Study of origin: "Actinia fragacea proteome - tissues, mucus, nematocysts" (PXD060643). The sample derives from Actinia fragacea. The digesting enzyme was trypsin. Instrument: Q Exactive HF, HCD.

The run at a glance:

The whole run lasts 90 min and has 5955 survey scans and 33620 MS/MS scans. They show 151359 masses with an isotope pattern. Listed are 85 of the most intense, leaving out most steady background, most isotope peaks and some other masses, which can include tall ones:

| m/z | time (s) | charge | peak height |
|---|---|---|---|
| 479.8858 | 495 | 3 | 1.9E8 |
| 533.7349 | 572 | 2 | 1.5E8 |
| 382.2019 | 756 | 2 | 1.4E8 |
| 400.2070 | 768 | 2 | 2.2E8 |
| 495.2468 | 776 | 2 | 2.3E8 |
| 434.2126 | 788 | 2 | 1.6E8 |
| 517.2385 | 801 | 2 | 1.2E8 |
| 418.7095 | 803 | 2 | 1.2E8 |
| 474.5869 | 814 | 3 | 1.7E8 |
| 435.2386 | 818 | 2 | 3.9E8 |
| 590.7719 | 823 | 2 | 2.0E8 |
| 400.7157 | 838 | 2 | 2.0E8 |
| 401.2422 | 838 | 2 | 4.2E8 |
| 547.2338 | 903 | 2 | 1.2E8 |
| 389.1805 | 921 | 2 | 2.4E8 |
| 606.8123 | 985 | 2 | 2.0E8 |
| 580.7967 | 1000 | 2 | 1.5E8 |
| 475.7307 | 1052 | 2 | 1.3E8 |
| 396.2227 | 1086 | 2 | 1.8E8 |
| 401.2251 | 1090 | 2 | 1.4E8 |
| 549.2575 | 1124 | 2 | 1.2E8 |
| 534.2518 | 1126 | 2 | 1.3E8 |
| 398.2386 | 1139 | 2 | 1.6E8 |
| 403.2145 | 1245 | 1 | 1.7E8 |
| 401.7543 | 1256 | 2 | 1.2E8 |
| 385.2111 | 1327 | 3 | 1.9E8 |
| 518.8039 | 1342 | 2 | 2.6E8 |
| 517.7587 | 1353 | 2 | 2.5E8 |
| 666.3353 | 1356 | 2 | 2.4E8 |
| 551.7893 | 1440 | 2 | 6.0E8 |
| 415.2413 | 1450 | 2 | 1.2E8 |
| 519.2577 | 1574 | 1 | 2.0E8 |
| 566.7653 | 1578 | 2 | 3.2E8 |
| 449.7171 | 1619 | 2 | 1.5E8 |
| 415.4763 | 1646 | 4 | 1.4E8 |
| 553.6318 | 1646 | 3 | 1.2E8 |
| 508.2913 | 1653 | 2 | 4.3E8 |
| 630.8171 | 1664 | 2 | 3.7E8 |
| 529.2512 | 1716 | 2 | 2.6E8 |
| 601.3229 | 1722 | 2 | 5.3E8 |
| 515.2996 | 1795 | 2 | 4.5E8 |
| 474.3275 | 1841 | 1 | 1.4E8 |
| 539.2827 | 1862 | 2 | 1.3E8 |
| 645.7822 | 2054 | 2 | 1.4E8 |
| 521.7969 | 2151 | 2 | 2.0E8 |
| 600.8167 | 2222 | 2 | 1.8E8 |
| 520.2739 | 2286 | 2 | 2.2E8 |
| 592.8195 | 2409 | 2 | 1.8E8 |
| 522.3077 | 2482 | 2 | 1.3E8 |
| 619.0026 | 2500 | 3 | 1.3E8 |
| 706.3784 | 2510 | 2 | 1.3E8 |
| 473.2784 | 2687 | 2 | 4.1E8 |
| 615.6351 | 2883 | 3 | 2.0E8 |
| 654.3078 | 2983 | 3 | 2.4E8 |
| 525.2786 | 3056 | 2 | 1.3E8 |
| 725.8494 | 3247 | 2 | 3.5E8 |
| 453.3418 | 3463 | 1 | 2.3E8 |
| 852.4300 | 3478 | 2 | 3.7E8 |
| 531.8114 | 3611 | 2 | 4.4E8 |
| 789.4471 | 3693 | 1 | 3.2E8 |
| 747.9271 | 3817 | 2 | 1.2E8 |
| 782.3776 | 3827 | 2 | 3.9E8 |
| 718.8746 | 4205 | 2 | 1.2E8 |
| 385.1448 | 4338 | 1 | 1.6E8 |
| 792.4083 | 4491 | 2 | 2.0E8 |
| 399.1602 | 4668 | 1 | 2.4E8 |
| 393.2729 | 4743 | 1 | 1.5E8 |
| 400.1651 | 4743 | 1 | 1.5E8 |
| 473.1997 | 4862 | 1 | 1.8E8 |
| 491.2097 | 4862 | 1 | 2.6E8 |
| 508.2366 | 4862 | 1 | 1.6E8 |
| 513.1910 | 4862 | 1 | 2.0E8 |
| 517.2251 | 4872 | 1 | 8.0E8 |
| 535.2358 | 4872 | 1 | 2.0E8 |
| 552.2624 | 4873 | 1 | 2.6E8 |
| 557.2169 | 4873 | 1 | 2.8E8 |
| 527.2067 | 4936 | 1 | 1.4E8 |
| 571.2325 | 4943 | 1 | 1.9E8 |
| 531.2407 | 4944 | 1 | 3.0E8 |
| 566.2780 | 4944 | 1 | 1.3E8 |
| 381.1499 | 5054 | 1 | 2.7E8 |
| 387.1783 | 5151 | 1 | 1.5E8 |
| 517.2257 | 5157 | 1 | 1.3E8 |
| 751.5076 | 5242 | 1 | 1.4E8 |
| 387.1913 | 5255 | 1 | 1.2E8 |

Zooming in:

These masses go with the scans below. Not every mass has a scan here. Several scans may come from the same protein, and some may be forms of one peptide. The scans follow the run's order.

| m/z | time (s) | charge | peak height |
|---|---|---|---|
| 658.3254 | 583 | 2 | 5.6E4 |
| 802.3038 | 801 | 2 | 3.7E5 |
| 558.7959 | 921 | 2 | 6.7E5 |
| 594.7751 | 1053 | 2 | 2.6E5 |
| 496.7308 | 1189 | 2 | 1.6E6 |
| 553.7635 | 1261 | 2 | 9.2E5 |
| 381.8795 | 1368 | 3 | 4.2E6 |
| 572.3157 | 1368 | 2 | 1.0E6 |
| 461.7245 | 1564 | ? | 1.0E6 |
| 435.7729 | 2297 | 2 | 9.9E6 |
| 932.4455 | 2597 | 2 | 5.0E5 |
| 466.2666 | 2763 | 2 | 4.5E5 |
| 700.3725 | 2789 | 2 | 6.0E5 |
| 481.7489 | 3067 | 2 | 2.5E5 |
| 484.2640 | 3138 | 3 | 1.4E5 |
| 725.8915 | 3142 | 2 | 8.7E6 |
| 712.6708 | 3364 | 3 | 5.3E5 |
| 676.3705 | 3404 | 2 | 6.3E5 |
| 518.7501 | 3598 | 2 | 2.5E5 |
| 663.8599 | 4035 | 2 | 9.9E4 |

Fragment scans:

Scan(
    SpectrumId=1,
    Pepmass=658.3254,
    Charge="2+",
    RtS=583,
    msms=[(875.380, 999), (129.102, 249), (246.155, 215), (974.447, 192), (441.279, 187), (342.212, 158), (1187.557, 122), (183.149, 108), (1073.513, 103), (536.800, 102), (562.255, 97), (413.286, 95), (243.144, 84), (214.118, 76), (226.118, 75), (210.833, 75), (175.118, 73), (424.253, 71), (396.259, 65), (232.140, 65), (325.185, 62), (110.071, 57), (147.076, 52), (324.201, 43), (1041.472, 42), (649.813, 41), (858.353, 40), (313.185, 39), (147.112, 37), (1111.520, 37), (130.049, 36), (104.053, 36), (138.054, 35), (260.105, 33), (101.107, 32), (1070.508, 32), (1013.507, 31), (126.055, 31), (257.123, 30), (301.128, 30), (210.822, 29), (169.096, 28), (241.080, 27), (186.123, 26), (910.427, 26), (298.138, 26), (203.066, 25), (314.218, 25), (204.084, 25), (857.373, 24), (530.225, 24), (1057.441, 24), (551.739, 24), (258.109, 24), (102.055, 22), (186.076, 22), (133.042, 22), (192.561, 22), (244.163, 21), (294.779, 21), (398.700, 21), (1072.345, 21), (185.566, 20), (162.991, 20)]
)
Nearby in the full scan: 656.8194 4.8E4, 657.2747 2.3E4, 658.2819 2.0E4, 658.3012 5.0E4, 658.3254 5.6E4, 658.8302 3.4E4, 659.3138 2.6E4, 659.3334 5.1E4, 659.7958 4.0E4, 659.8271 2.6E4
Fragment assignments: 101.107 a1+ | 175.118 y1+ | 186.123 int NV-CO | 203.066 int DS | 214.118 int NV | 226.118 b2-NH3+ | 243.144 b2+ | 246.155 y2+ | 313.185 int NVV | 314.218 a3+ | 324.201 b3-H2O+ | 325.185 b3-NH3+ | 342.212 b3+ | 413.286 a4+ | 424.253 b4-NH3+ | 441.279 b4+ | 562.255 y5+ | 649.813 p-NH3++ | 857.373 y8-H2O+ | 858.353 y8-NH3+ | 875.380 y8+ | 974.447 y9+ | 1070.508 b10+ | 1073.513 y10+ | 1187.557 y11+
Peptide matches:
* KNVVPTDSNDAR: fairly confident
Source protein: Uncharacterized protein LOC116306956 (LOC116306956, A0A6P8J6W2, Actinia tenebrosa)

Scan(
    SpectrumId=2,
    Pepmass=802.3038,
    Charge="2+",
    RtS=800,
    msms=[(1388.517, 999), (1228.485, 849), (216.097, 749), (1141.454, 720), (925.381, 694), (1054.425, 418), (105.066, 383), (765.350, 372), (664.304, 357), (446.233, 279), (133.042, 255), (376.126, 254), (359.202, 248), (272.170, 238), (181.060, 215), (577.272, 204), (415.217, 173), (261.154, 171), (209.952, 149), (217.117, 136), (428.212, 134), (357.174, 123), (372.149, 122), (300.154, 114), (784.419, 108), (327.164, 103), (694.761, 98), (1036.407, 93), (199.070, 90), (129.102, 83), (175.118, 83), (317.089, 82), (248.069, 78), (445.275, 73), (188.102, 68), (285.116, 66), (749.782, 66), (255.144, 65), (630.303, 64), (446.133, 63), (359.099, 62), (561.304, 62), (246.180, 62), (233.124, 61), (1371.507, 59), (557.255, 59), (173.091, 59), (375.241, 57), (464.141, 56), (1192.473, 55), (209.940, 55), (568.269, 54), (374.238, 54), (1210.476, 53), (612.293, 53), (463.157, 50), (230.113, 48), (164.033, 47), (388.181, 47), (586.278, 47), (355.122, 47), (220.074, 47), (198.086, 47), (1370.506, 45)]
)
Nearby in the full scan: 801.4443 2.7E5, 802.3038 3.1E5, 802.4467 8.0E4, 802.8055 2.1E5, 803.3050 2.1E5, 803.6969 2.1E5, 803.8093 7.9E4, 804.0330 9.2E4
Fragment assignments: 133.042 imm. C(cam) | 175.118 y1+ | 188.102 a2+ | 198.086 b2-H2O+ | 199.070 b2-NH3+ | 216.097 b2+ | 220.074 int C(+57.02)S-CO | 248.069 int C(+57.02)S | 255.144 y2-NH3+ | 272.170 y2+ | 359.099 b3-NH3+ | 359.202 y3+ | 376.126 b3+ | 446.133 b4-NH3+ | 446.233 y4+ | 463.157 b4+ | 464.141 int C(+57.02)SSE | 577.272 y5+ | 664.304 y6+ | 694.761 y12++ | 749.782 y13-H2O++ | 765.350 y7+ | 925.381 y8+ | 1036.407 y9-H2O+ | 1054.425 y9+ | 1141.454 y10+ | 1210.476 y11-H2O+ | 1228.485 y11+ | 1370.506 y12-H2O+ | 1371.507 y12-H2O+ iso1 | 1388.517 y12+
Peptide matches:
* SQC(+57.02)SSEC(+57.02)TSMSSPR: confident
Source protein: Uncharacterized protein LOC116289304 (LOC116289304, A0A6P8H6N1, Actinia tenebrosa)

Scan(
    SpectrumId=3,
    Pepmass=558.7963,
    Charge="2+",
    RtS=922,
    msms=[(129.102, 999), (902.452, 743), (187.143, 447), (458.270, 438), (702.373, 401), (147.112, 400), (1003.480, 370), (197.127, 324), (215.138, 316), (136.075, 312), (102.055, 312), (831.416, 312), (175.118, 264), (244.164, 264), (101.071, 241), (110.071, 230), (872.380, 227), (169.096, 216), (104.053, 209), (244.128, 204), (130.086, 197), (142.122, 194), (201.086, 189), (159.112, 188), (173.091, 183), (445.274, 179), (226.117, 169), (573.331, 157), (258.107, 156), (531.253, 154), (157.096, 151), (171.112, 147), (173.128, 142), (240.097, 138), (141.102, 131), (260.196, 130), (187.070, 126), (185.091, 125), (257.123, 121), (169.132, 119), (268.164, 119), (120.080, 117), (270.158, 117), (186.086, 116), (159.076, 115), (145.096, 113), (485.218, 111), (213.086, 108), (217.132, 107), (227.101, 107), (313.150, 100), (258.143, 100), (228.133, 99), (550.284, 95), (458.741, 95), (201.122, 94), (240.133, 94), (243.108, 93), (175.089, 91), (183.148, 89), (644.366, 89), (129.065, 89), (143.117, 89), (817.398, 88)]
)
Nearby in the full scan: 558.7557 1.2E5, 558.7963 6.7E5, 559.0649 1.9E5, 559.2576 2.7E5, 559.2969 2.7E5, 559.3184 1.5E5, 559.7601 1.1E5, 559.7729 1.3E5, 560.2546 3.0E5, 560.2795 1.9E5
Fragment assignments: 101.071 imm. Q | 102.055 imm. E | 129.102 y1-H2O+ | 130.086 y1-NH3+ | 147.112 y1+ | 187.143 a2+ | 197.127 b2-H2O+ | 215.138 b2+ | 260.196 y2+ | 268.164 b3-H2O+ | 445.274 y4+ | 550.284 p-NH3++ | 573.331 y5+ | 702.373 y6+ | 831.416 y7+ | 902.452 y8+
Peptide matches:
* LTAEEQGQIK: confident
Source protein: Uncharacterized protein LOC116290055 (LOC116290055, A0A6P8HJX8, Actinia tenebrosa)

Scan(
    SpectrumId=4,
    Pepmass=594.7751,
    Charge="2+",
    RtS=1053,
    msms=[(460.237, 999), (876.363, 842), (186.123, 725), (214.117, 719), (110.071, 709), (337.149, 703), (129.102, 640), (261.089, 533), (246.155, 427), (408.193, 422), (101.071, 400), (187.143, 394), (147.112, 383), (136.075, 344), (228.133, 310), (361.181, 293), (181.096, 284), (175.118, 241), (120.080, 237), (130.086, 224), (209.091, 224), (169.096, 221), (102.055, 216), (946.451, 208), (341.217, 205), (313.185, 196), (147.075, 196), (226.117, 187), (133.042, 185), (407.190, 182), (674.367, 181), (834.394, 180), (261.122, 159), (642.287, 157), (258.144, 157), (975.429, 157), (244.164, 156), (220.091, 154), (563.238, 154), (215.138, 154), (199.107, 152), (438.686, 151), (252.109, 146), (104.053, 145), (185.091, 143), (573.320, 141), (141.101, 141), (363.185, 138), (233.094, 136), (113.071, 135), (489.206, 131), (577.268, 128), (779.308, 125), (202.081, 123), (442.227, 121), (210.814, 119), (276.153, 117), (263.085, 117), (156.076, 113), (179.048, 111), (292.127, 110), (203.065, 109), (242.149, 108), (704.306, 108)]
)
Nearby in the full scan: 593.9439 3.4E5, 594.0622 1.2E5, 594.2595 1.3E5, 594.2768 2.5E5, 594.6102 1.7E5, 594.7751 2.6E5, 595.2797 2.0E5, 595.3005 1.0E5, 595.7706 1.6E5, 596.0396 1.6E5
Fragment assignments: 175.118 y1+ | 186.123 a2+ | 214.117 b2+ | 246.155 y2+ | 313.185 b3+ | 361.181 y3+ | 438.686 y8++ | 563.238 y5+ | 779.308 y7+ | 876.363 y8+ | 975.429 y9+
Peptide matches:
* NVVPTDSN(+0.98)DAR: confident
Source protein: Uncharacterized protein LOC116306956 (LOC116306956, A0A6P8J6W2, Actinia tenebrosa)

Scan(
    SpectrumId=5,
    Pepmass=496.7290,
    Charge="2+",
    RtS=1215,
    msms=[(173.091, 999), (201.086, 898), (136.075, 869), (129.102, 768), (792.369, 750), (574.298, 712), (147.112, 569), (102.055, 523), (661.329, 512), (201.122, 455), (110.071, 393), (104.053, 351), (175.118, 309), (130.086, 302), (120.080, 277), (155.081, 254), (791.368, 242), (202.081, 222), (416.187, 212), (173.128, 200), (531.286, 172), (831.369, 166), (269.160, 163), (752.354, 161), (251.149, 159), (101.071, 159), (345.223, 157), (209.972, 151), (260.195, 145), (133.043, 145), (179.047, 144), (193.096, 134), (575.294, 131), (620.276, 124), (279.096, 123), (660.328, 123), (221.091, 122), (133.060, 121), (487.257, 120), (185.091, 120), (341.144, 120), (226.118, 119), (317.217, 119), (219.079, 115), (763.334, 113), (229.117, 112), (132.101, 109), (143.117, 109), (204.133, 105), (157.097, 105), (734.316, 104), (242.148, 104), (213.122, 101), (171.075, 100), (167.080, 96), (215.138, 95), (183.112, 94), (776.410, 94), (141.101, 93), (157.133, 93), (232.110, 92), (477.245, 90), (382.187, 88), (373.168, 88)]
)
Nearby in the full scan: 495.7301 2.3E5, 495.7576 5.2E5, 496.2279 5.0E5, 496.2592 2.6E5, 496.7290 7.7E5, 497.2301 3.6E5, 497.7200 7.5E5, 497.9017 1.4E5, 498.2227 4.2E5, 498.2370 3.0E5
Fragment assignments: 102.055 imm. E | 104.053 imm. M | 129.102 y1-H2O+ | 130.086 y1-NH3+ | 133.043 imm. C(cam) | 147.112 y1+ | 173.091 a2+ | 201.086 b2+ | 260.195 y2+ | 317.217 y3+ | 477.245 y4+ | 574.298 y5+ | 661.329 y6+ | 792.369 y7+
Peptide matches:
* AEMSPC(+57.02)GLK: confident
Source protein: Apoptosis inhibitor 5-like (LOC116306819, A0A6P8J5X7, Actinia tenebrosa)

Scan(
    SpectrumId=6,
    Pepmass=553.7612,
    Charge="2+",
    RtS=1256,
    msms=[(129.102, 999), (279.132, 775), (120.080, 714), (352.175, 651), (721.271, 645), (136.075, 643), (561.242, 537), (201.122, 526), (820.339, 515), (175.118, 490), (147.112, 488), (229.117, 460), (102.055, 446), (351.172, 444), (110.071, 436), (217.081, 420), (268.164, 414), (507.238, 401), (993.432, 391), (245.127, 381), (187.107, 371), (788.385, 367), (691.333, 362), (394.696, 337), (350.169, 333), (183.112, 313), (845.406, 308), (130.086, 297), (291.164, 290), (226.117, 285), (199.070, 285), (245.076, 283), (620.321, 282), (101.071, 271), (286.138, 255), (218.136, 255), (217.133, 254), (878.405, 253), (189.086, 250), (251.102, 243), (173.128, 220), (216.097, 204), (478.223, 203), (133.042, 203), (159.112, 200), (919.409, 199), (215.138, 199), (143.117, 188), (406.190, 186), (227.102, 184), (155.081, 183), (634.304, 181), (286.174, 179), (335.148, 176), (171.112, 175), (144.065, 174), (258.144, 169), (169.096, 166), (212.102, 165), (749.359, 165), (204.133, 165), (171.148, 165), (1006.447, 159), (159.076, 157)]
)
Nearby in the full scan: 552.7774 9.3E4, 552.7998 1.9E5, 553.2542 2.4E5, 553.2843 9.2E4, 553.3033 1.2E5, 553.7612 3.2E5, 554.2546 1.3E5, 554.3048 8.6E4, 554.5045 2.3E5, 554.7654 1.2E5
Fragment assignments: 102.055 imm. E | 129.102 y1-H2O+ | 130.086 y1-NH3+ | 147.112 y1+ | 187.107 y2-NH3+ | 201.122 a2+ | 204.133 y2+ | 229.117 b2+ | 291.164 y3+ | 406.190 y4+ | 507.238 y5+ | 620.321 y6+ | 749.359 y7+ | 878.405 y8+ | 993.432 y9+
Peptide matches:
* LDEELTDSGK: confident
Source protein: PrdX deacylase domain-containing protein 1 (LOC116307047, A0A6P8IZR7, Actinia tenebrosa)

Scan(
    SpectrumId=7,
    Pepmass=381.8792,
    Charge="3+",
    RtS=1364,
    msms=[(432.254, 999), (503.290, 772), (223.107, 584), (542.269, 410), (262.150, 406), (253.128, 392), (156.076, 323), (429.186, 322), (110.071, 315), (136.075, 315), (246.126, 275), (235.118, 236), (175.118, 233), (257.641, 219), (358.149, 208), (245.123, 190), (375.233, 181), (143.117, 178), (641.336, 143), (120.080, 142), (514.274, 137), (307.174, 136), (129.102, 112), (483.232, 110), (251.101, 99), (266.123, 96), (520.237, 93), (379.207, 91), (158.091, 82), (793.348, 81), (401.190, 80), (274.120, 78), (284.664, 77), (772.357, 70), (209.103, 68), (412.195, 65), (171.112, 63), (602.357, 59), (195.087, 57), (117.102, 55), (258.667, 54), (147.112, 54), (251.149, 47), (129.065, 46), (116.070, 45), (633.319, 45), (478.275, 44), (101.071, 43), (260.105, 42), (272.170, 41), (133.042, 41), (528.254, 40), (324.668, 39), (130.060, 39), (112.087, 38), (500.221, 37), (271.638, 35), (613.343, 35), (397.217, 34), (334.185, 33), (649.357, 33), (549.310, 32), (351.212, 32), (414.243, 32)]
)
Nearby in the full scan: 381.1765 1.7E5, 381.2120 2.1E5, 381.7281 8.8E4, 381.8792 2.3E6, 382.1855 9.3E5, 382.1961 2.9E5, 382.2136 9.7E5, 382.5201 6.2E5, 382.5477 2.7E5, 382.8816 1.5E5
Fragment assignments: 101.071 int AG-CO | 110.071 imm. H | 112.087 imm. R-NH3 | 129.065 int AG | 136.075 imm. Y | 143.117 int VA-CO | 158.091 y1-NH3+ | 171.112 int VA | 175.118 y1+ | 195.087 int GH | 209.103 int HA | 245.123 y2-NH3+ | 262.150 y2+ | 266.123 int GHA | 271.638 b5++ | 358.149 b3+ | 375.233 y3+ | 379.207 int GHAL | 401.190 a4+ | 414.243 y4-H2O+ | 429.186 b4+ | 432.254 y4+ | 503.290 y5+ | 514.274 a5+ | 542.269 b5+ | 602.357 y6+ | 613.343 a6+ | 641.336 b6+
Peptide matches:
* YGHALVAGISR: confident
Source protein: 60S ribosomal protein L27 (LOC116301138, A0A6P8IGQ3, Actinia tenebrosa)

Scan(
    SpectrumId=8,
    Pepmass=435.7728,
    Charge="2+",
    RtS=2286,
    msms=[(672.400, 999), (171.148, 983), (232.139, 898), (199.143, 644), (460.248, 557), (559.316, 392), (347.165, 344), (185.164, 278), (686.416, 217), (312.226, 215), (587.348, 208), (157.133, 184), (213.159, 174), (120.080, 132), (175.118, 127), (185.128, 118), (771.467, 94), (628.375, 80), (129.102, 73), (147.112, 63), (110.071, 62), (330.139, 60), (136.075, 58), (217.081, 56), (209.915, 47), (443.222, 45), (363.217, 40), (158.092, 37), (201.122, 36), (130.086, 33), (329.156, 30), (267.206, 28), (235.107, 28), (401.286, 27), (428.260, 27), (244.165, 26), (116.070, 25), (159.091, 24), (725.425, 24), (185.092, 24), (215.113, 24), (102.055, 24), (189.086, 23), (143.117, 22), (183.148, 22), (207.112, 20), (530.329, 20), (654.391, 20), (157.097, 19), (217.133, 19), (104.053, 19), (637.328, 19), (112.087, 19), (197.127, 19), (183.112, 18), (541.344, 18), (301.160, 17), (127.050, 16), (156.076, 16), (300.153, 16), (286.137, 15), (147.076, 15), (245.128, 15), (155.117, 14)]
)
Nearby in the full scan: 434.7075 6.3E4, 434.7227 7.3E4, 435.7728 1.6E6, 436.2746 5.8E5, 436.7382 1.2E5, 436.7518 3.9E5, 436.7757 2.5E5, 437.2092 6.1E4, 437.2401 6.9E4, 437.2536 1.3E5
Fragment assignments: 112.087 imm. R-NH3 | 158.092 y1-NH3+ | 171.148 a2+ | 175.118 y1+ | 185.164 int VL-CO | 199.143 b2+ | 213.159 int VL | 215.113 y2-NH3+ | 232.139 y2+ | 286.137 int LN(+0.98)G | 312.226 b3+ | 329.156 y3-H2O+ | 330.139 y3-NH3+ | 347.165 y3+ | 443.222 y4-NH3+ | 460.248 y4+ | 559.316 y5+ | 672.400 y6+ | 771.467 y7+
Peptide matches:
* VVLVLN(+0.98)GR: confident
Source protein: 60S ribosomal protein L27 (LOC116301138, A0A6P8IGQ3, Actinia tenebrosa)

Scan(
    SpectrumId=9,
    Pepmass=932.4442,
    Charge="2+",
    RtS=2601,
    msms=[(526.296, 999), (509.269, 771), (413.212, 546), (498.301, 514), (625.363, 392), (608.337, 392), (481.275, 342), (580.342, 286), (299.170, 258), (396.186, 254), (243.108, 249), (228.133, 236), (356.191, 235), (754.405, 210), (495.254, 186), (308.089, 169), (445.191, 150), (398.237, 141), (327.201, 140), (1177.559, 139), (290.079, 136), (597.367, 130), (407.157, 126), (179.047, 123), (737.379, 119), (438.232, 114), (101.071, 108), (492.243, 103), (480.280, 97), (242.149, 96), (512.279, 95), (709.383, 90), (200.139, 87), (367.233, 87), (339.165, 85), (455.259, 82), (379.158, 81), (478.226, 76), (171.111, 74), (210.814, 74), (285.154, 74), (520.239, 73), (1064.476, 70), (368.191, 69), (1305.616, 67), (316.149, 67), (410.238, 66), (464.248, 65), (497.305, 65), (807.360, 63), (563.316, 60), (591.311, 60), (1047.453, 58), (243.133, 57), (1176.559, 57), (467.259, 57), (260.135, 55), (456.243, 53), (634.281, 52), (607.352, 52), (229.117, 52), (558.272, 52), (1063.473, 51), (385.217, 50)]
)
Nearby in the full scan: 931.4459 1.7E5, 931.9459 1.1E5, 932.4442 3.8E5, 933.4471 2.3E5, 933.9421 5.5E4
Fragment assignments: 101.071 imm. Q | 316.149 b3+ | 445.191 b4+ | 558.272 b5+ | 807.360 y7+ | 1063.473 y9+ | 1064.476 y9+ iso1 | 1176.559 y10+ | 1177.559 y10+ iso1 | 1305.616 y11+
Peptide matches:
* SDLELQ(+0.98)LQQGQTDQMK picked at isotope +1: doubtful
* SDLELQLQ(+0.98)QGQTDQMK picked at isotope +1: doubtful
* SDLELQLQQ(+0.98)GQTDQMK picked at isotope +1: doubtful
Source protein: Structural maintenance of chromosomes flexible hinge domain-containing protein 1-like isoform X1 (LOC116290087, A0A6P8HJR6, Actinia tenebrosa), if the peptide is right

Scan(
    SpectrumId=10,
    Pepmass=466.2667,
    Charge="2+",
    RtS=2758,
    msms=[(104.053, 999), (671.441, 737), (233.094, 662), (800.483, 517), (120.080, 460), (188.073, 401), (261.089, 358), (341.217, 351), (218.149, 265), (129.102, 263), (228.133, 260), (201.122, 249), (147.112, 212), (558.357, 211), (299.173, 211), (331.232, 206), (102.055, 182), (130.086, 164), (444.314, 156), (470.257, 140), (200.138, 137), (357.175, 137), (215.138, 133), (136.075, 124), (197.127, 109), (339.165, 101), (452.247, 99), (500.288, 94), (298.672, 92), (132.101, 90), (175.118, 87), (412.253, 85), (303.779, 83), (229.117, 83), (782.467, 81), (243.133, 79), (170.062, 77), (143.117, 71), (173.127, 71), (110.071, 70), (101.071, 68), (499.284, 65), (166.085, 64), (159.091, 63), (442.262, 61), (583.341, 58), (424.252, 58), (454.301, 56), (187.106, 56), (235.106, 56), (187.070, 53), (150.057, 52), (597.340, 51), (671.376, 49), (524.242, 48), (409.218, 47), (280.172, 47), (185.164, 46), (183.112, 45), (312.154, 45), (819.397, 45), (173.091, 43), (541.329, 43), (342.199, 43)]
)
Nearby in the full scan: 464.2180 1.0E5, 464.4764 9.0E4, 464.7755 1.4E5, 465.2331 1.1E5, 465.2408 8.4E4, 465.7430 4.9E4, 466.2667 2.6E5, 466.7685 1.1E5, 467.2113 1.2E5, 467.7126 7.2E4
Fragment assignments: 102.055 imm. E | 104.053 imm. M | 129.102 y1-H2O+ | 130.086 y1-NH3+ | 147.112 y1+ | 200.138 y2-H2O+ | 201.122 y2-NH3+ | 215.138 int EL-CO | 218.149 y2+ | 228.133 int LN | 233.094 a2+ | 243.133 int EL | 261.089 b2+ | 331.232 y3+ | 339.165 int ELN-H2O | 341.217 int LNL | 357.175 int ELN | 412.253 int NLLA | 444.314 y4+ | 454.301 int LNLL | 470.257 int ELNL | 541.329 y5-NH3+ | 558.357 y5+ | 671.441 y6+ | 782.467 y7-H2O+ | 800.483 y7+
Peptide matches:
* MELNLLAK: confident
Source protein: Prefoldin subunit 3 (LOC116286305, A0A6P8H7D5, Actinia tenebrosa)

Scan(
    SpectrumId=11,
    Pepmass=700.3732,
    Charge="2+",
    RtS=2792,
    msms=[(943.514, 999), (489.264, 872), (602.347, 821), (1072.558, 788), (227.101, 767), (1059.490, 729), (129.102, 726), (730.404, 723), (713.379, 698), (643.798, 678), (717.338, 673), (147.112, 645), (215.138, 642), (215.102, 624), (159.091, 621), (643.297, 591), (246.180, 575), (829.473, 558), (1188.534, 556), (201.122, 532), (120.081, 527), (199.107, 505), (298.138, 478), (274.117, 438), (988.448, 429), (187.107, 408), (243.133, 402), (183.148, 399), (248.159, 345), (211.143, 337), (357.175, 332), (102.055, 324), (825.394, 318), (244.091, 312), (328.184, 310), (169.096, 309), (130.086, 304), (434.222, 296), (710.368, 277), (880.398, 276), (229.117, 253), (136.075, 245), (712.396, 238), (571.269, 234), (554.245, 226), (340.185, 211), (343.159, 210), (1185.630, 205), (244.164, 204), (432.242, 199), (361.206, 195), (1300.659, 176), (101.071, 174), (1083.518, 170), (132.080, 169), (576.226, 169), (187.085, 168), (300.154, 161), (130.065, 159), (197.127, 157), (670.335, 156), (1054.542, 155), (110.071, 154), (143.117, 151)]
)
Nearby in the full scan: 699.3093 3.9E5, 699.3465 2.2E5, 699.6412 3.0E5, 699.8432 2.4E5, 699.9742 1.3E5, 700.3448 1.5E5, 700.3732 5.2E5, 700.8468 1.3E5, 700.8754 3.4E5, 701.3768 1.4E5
Fragment assignments: 101.071 imm. Q | 102.055 imm. E | 129.102 y1-H2O+ | 130.086 y1-NH3+ | 147.112 y1+ | 187.107 a2+ | 215.102 b2+ | 244.091 int GAD | 246.180 y2+ | 328.184 b3+ | 343.159 int ENV | 357.175 int IEN | 361.206 y3+ | 432.242 y4+ | 489.264 y5+ | 554.245 b5-NH3+ | 571.269 b5+ | 602.347 y6+ | 670.335 b6+ | 712.396 y7-H2O+ | 713.379 y7-NH3+ | 730.404 y7+ | 829.473 y8+ | 943.514 y9+ | 1054.542 y10-H2O+ | 1072.558 y10+ | 1185.630 y11+ | 1300.659 y12+
Peptide matches:
* VDIENVQLGADVK: confident
Source protein: Glutamic acid-rich protein-like (LOC116297651, A0A6P8HZH1, Actinia tenebrosa)

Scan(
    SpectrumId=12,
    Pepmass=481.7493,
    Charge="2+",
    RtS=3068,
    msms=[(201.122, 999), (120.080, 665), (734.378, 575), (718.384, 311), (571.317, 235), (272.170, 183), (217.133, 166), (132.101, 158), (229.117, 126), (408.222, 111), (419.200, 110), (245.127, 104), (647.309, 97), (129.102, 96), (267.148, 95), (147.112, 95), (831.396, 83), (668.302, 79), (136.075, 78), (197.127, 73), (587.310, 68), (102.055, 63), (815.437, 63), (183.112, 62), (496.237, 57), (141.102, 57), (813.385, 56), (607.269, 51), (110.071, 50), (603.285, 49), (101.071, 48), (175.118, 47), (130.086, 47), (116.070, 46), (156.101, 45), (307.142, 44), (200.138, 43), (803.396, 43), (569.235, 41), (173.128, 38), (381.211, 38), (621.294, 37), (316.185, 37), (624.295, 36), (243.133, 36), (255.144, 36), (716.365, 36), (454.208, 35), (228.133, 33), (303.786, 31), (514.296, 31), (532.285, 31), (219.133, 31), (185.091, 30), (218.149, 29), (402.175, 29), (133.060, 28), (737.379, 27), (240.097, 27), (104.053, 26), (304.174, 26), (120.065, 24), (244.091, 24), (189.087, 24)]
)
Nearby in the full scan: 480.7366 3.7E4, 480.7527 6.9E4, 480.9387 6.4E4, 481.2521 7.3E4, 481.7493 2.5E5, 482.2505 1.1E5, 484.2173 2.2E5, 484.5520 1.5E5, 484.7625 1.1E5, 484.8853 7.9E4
Fragment assignments: 120.080 imm. F | 132.101 y1+ | 185.091 int PS | 201.122 a2+ | 219.133 y2+ | 229.117 b2+ | 304.174 int FR | 316.185 y3+ | 419.200 int FRD | 532.285 b4+ | 587.310 y5+ | 647.309 b5+ | 716.365 y6-H2O+ | 734.378 y6+ | 803.396 a7+ | 813.385 b7-H2O+ | 831.396 b7+
Peptide matches:
* DIFRDPSL: confident
Source protein: 60S ribosomal protein L27 (LOC116301138, A0A6P8IGQ3, Actinia tenebrosa)

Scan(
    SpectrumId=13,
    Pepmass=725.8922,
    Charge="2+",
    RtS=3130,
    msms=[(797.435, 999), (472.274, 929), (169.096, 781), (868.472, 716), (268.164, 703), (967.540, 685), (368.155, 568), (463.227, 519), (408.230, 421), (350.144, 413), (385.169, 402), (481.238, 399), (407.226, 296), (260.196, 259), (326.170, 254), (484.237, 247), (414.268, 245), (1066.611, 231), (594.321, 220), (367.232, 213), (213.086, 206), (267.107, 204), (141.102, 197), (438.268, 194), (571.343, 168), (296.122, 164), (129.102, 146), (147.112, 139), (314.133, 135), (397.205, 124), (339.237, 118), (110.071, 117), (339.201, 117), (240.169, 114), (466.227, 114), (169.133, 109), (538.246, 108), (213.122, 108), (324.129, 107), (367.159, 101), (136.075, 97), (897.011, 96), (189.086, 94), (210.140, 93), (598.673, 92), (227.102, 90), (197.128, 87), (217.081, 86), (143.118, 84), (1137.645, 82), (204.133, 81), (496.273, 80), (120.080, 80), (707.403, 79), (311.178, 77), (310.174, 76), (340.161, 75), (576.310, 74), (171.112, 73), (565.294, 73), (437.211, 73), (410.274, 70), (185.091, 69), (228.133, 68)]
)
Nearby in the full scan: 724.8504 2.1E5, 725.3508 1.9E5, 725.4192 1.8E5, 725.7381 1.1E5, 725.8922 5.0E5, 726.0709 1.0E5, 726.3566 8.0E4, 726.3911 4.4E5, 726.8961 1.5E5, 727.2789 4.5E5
Fragment assignments: 129.102 y1-H2O+ | 147.112 y1+ | 189.086 a2+ | 217.081 b2+ | 260.196 y2+ | 268.164 int PAV | 296.122 b3-H2O+ | 314.133 b3+ | 326.170 int PEV | 367.159 b4-H2O+ | 367.232 int PAVV | 385.169 b4+ | 397.205 int VAPE | 438.268 int PAVVA | 466.227 b5-H2O+ | 472.274 y4+ | 484.237 b5+ | 538.246 int PEVPD | 565.294 b6-H2O+ | 571.343 y5+ | 797.435 y7+ | 868.472 y8+ | 967.540 y9+ | 1066.611 y10+ | 1137.645 y11+
Peptide matches:
* DTPAVVAPEVPDIK: confident
Source protein: 40S ribosomal protein S5 (LOC116308666, A0A6P8J4M8, Actinia tenebrosa)

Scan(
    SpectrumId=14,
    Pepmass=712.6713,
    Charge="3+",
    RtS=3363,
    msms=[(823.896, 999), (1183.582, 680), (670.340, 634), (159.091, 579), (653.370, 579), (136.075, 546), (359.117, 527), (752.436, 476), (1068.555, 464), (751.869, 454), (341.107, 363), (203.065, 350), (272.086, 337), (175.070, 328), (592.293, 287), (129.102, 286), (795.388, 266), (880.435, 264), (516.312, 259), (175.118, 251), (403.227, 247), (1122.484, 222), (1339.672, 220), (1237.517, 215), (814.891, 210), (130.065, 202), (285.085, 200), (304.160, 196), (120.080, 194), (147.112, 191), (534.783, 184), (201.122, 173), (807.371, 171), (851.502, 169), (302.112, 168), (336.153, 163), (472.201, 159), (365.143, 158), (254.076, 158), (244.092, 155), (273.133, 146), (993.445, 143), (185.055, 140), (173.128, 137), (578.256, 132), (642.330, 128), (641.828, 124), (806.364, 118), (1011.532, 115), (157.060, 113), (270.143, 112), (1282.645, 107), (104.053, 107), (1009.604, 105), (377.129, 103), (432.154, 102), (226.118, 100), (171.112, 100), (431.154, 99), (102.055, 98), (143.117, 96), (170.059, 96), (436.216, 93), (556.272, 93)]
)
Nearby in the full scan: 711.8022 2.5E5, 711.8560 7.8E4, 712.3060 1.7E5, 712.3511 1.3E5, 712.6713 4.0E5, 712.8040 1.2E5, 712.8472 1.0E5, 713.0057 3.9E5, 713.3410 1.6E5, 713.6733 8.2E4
Fragment assignments: 102.055 imm. E | 136.075 imm. Y | 143.117 int LG-CO | 171.112 int LG | 173.128 int SL-CO | 175.070 a2+ | 175.118 y1+ | 185.055 b2-H2O+ | 201.122 int SL | 203.065 b2+ | 272.086 b3-H2O+ | 304.160 y2+ | 359.117 b4-H2O+ | 365.143 int GSYG | 377.129 b4+ | 403.227 y3+ | 432.154 int VDGC(+57.02) | 472.201 b5-H2O+ | 516.312 y4+ | 534.783 y9++ | 592.293 y10++ | 641.828 y11++ | 642.330 y11++ iso1 | 653.370 y5+ | 670.340 y12++ | 751.869 y13++ | 752.436 y6+ | 795.388 y14++ | 814.891 y15-H2O++ | 823.896 y15++ | 851.502 y7+ | 880.435 y16++ | 1011.532 y8+ | 1068.555 y9+ | 1183.582 y10+ | 1282.645 y11+ | 1339.672 y12+
Peptide matches:
* DSSSLGSYGVDGC(+57.02)VVHLVER: confident
Source protein: Large proline-rich protein BAG6 (LOC116291962, A0A6P8HQV2, Actinia tenebrosa)

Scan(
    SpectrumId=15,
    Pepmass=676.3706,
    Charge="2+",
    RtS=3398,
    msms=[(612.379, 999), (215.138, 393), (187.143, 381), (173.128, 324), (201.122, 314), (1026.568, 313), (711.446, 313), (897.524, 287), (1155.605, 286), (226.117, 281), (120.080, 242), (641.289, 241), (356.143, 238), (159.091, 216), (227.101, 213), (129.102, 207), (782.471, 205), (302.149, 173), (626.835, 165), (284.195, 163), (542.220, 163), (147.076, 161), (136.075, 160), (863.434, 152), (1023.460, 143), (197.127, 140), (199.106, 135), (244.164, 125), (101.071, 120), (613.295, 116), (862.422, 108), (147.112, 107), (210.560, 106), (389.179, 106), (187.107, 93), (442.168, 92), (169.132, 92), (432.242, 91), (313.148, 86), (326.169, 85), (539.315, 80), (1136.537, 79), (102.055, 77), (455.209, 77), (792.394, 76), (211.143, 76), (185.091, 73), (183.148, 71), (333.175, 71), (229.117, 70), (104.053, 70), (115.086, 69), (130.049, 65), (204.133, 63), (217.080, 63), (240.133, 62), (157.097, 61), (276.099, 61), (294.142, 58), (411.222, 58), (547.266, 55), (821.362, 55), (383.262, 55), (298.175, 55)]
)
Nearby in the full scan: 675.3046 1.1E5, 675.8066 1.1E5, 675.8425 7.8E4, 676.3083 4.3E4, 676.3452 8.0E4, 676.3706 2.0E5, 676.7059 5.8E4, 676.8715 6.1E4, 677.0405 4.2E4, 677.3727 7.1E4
Fragment assignments: 102.055 imm. E | 159.091 imm. W | 169.132 a2+ | 197.127 b2+ | 298.175 a3+ | 326.169 b3+ | 356.143 int PEE | 455.209 b4+ | 542.220 int PEEW | 612.379 y5+ | 613.295 a5+ | 626.835 y10++ | 641.289 b5+ | 711.446 y6+ | 897.524 y7+ | 1026.568 y8+ | 1155.605 y9+
Peptide matches:
* VPEEWVPIINR: confident
Source protein: Large proline-rich protein BAG6 (LOC116291962, A0A6P8HQV2, Actinia tenebrosa)

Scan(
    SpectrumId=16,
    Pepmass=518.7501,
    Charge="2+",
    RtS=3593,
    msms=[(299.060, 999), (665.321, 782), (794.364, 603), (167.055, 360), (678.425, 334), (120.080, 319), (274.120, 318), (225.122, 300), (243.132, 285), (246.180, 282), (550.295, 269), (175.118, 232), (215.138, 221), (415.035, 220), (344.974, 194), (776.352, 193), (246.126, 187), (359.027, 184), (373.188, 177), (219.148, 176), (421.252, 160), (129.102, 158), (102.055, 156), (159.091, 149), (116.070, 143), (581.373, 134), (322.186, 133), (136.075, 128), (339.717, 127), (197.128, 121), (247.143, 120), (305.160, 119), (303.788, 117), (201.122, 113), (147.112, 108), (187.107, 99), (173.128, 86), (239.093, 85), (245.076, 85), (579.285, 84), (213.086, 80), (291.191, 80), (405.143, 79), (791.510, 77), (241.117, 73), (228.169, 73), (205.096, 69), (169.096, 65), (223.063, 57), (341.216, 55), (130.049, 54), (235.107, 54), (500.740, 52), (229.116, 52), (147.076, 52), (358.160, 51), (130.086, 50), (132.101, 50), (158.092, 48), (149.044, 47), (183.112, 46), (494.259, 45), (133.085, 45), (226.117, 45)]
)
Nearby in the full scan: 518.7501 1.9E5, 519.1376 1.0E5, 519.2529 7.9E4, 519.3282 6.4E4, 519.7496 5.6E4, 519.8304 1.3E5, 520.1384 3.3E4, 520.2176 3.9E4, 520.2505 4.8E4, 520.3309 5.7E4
Fragment assignments: 102.055 a1+ | 120.080 imm. F | 130.049 b1+ | 158.092 y1-NH3+ | 175.118 y1+ | 215.138 a2+ | 225.122 b2-H2O+ | 243.132 b2+ | 305.160 y2-NH3+ | 322.186 y2+ | 358.160 int LED | 421.252 y3+ | 550.295 y4+ | 665.321 y5+ | 776.352 y6-H2O+ | 794.364 y6+
Peptide matches:
* (+42.01)-SLEDEVFR: confident
Source protein: Transcription elongation factor (LOC116297797, A0A6P8I005, Actinia tenebrosa)

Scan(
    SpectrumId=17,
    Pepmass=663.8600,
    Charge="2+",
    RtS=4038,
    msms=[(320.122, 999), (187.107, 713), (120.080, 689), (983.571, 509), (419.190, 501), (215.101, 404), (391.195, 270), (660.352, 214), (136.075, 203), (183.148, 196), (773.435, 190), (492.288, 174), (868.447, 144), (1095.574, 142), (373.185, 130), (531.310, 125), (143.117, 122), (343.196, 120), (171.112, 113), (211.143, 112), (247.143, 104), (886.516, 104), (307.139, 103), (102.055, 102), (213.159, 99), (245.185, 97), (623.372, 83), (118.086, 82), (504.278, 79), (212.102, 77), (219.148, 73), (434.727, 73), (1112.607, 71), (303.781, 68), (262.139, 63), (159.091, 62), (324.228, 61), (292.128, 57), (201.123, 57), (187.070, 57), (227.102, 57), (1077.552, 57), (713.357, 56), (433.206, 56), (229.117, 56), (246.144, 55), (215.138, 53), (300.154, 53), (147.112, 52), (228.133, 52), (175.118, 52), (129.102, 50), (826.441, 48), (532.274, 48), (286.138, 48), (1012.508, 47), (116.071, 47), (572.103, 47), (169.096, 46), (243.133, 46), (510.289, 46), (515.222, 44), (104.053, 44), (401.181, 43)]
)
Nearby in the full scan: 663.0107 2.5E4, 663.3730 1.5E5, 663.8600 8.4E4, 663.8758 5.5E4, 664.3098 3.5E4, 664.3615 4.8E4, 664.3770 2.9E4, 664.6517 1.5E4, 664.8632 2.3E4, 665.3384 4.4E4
Fragment assignments: 102.055 imm. E | 129.102 y1-H2O+ | 147.112 y1+ | 187.107 a2+ | 215.101 b2+ | 262.139 y2+ | 300.154 int IEG | 324.228 int PLI | 343.196 y3-H2O+ | 492.288 y9++ | 510.289 int PLIEG | 531.310 y5+ | 623.372 int PLIEGL | 660.352 y6+ | 773.435 y7+ | 886.516 y8+ | 983.571 y9+ | 1112.607 y10+
Peptide matches:
* DVEPLIEGLVDK: confident
Source protein: Protein diaphanous homolog 2-like isoform X1 (LOC116294643, A0A6P8HZV1, Actinia tenebrosa)

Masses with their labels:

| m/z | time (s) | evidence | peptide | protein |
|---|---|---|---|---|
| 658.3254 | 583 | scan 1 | KNVVPTDSNDAR | Uncharacterized protein LOC116306956 (A0A6P8J6W2) |
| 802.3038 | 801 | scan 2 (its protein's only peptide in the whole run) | SQC(+57.02)SSEC(+57.02)TSMSSPR | Uncharacterized protein LOC116289304 (A0A6P8H6N1) (rests on one peptide) |
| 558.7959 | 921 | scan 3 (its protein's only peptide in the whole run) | LTAEEQGQIK | Uncharacterized protein LOC116290055 (A0A6P8HJX8) (rests on one peptide) |
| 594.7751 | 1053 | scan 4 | NVVPTDSN(+0.98)DAR | Uncharacterized protein LOC116306956 (A0A6P8J6W2) |
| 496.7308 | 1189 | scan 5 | AEMSPC(+57.02)GLK | Apoptosis inhibitor 5-like (A0A6P8J5X7) |
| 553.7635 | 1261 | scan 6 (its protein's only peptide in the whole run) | LDEELTDSGK | PrdX deacylase domain-containing protein 1 (A0A6P8IZR7) (rests on one peptide) |
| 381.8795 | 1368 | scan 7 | YGHALVAGISR | 60S ribosomal protein L27 (A0A6P8IGQ3) |
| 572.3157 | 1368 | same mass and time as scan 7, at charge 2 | YGHALVAGISR | 60S ribosomal protein L27 (A0A6P8IGQ3) |
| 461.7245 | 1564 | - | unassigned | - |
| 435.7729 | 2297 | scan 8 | VVLVLN(+0.98)GR | 60S ribosomal protein L27 (A0A6P8IGQ3) |
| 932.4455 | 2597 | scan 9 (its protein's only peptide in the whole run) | SDLELQ(+0.98)LQQGQTDQMK picked at isotope +1 (only a guess) | Structural maintenance of chromosomes flexible hinge domain-containing protein 1-like isoform X1 (A0A6P8HJR6), if the peptide is right (rests on one peptide) |
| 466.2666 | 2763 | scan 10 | MELNLLAK | Prefoldin subunit 3 (A0A6P8H7D5) |
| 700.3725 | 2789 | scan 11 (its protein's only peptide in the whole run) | VDIENVQLGADVK | Glutamic acid-rich protein-like (A0A6P8HZH1) (rests on one peptide) |
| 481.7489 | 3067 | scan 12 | DIFRDPSL | 60S ribosomal protein L27 (A0A6P8IGQ3) |
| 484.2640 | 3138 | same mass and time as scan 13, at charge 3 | DTPAVVAPEVPDIK | 40S ribosomal protein S5 (A0A6P8J4M8) |
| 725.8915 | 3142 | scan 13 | DTPAVVAPEVPDIK | 40S ribosomal protein S5 (A0A6P8J4M8) |
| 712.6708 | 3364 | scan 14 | DSSSLGSYGVDGC(+57.02)VVHLVER | Large proline-rich protein BAG6 (A0A6P8HQV2) |
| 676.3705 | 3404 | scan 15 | VPEEWVPIINR | Large proline-rich protein BAG6 (A0A6P8HQV2) |
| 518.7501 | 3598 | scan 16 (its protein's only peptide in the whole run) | (+42.01)-SLEDEVFR | Transcription elongation factor (A0A6P8I005) (rests on one peptide) |
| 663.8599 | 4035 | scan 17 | DVEPLIEGLVDK | Protein diaphanous homolog 2-like isoform X1 (A0A6P8HZV1) |

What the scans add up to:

- Scans 1 and 4: 2 peptides of Uncharacterized protein LOC116306956 (LOC116306956, A0A6P8J6W2, Actinia tenebrosa). These scans cover residues 103-114 of its 147 residues.
- Scans 7, 8 and 12: 3 peptides of 60S ribosomal protein L27 (LOC116301138, A0A6P8IGQ3, Actinia tenebrosa). These scans cover residues 10-17, 38-48 and 99-106 of its 136 residues.
- Scans 14 and 15: 2 peptides of Large proline-rich protein BAG6 (LOC116291962, A0A6P8HQV2, Actinia tenebrosa). These scans cover residues 53-72 and 993-1003 of its 1113 residues.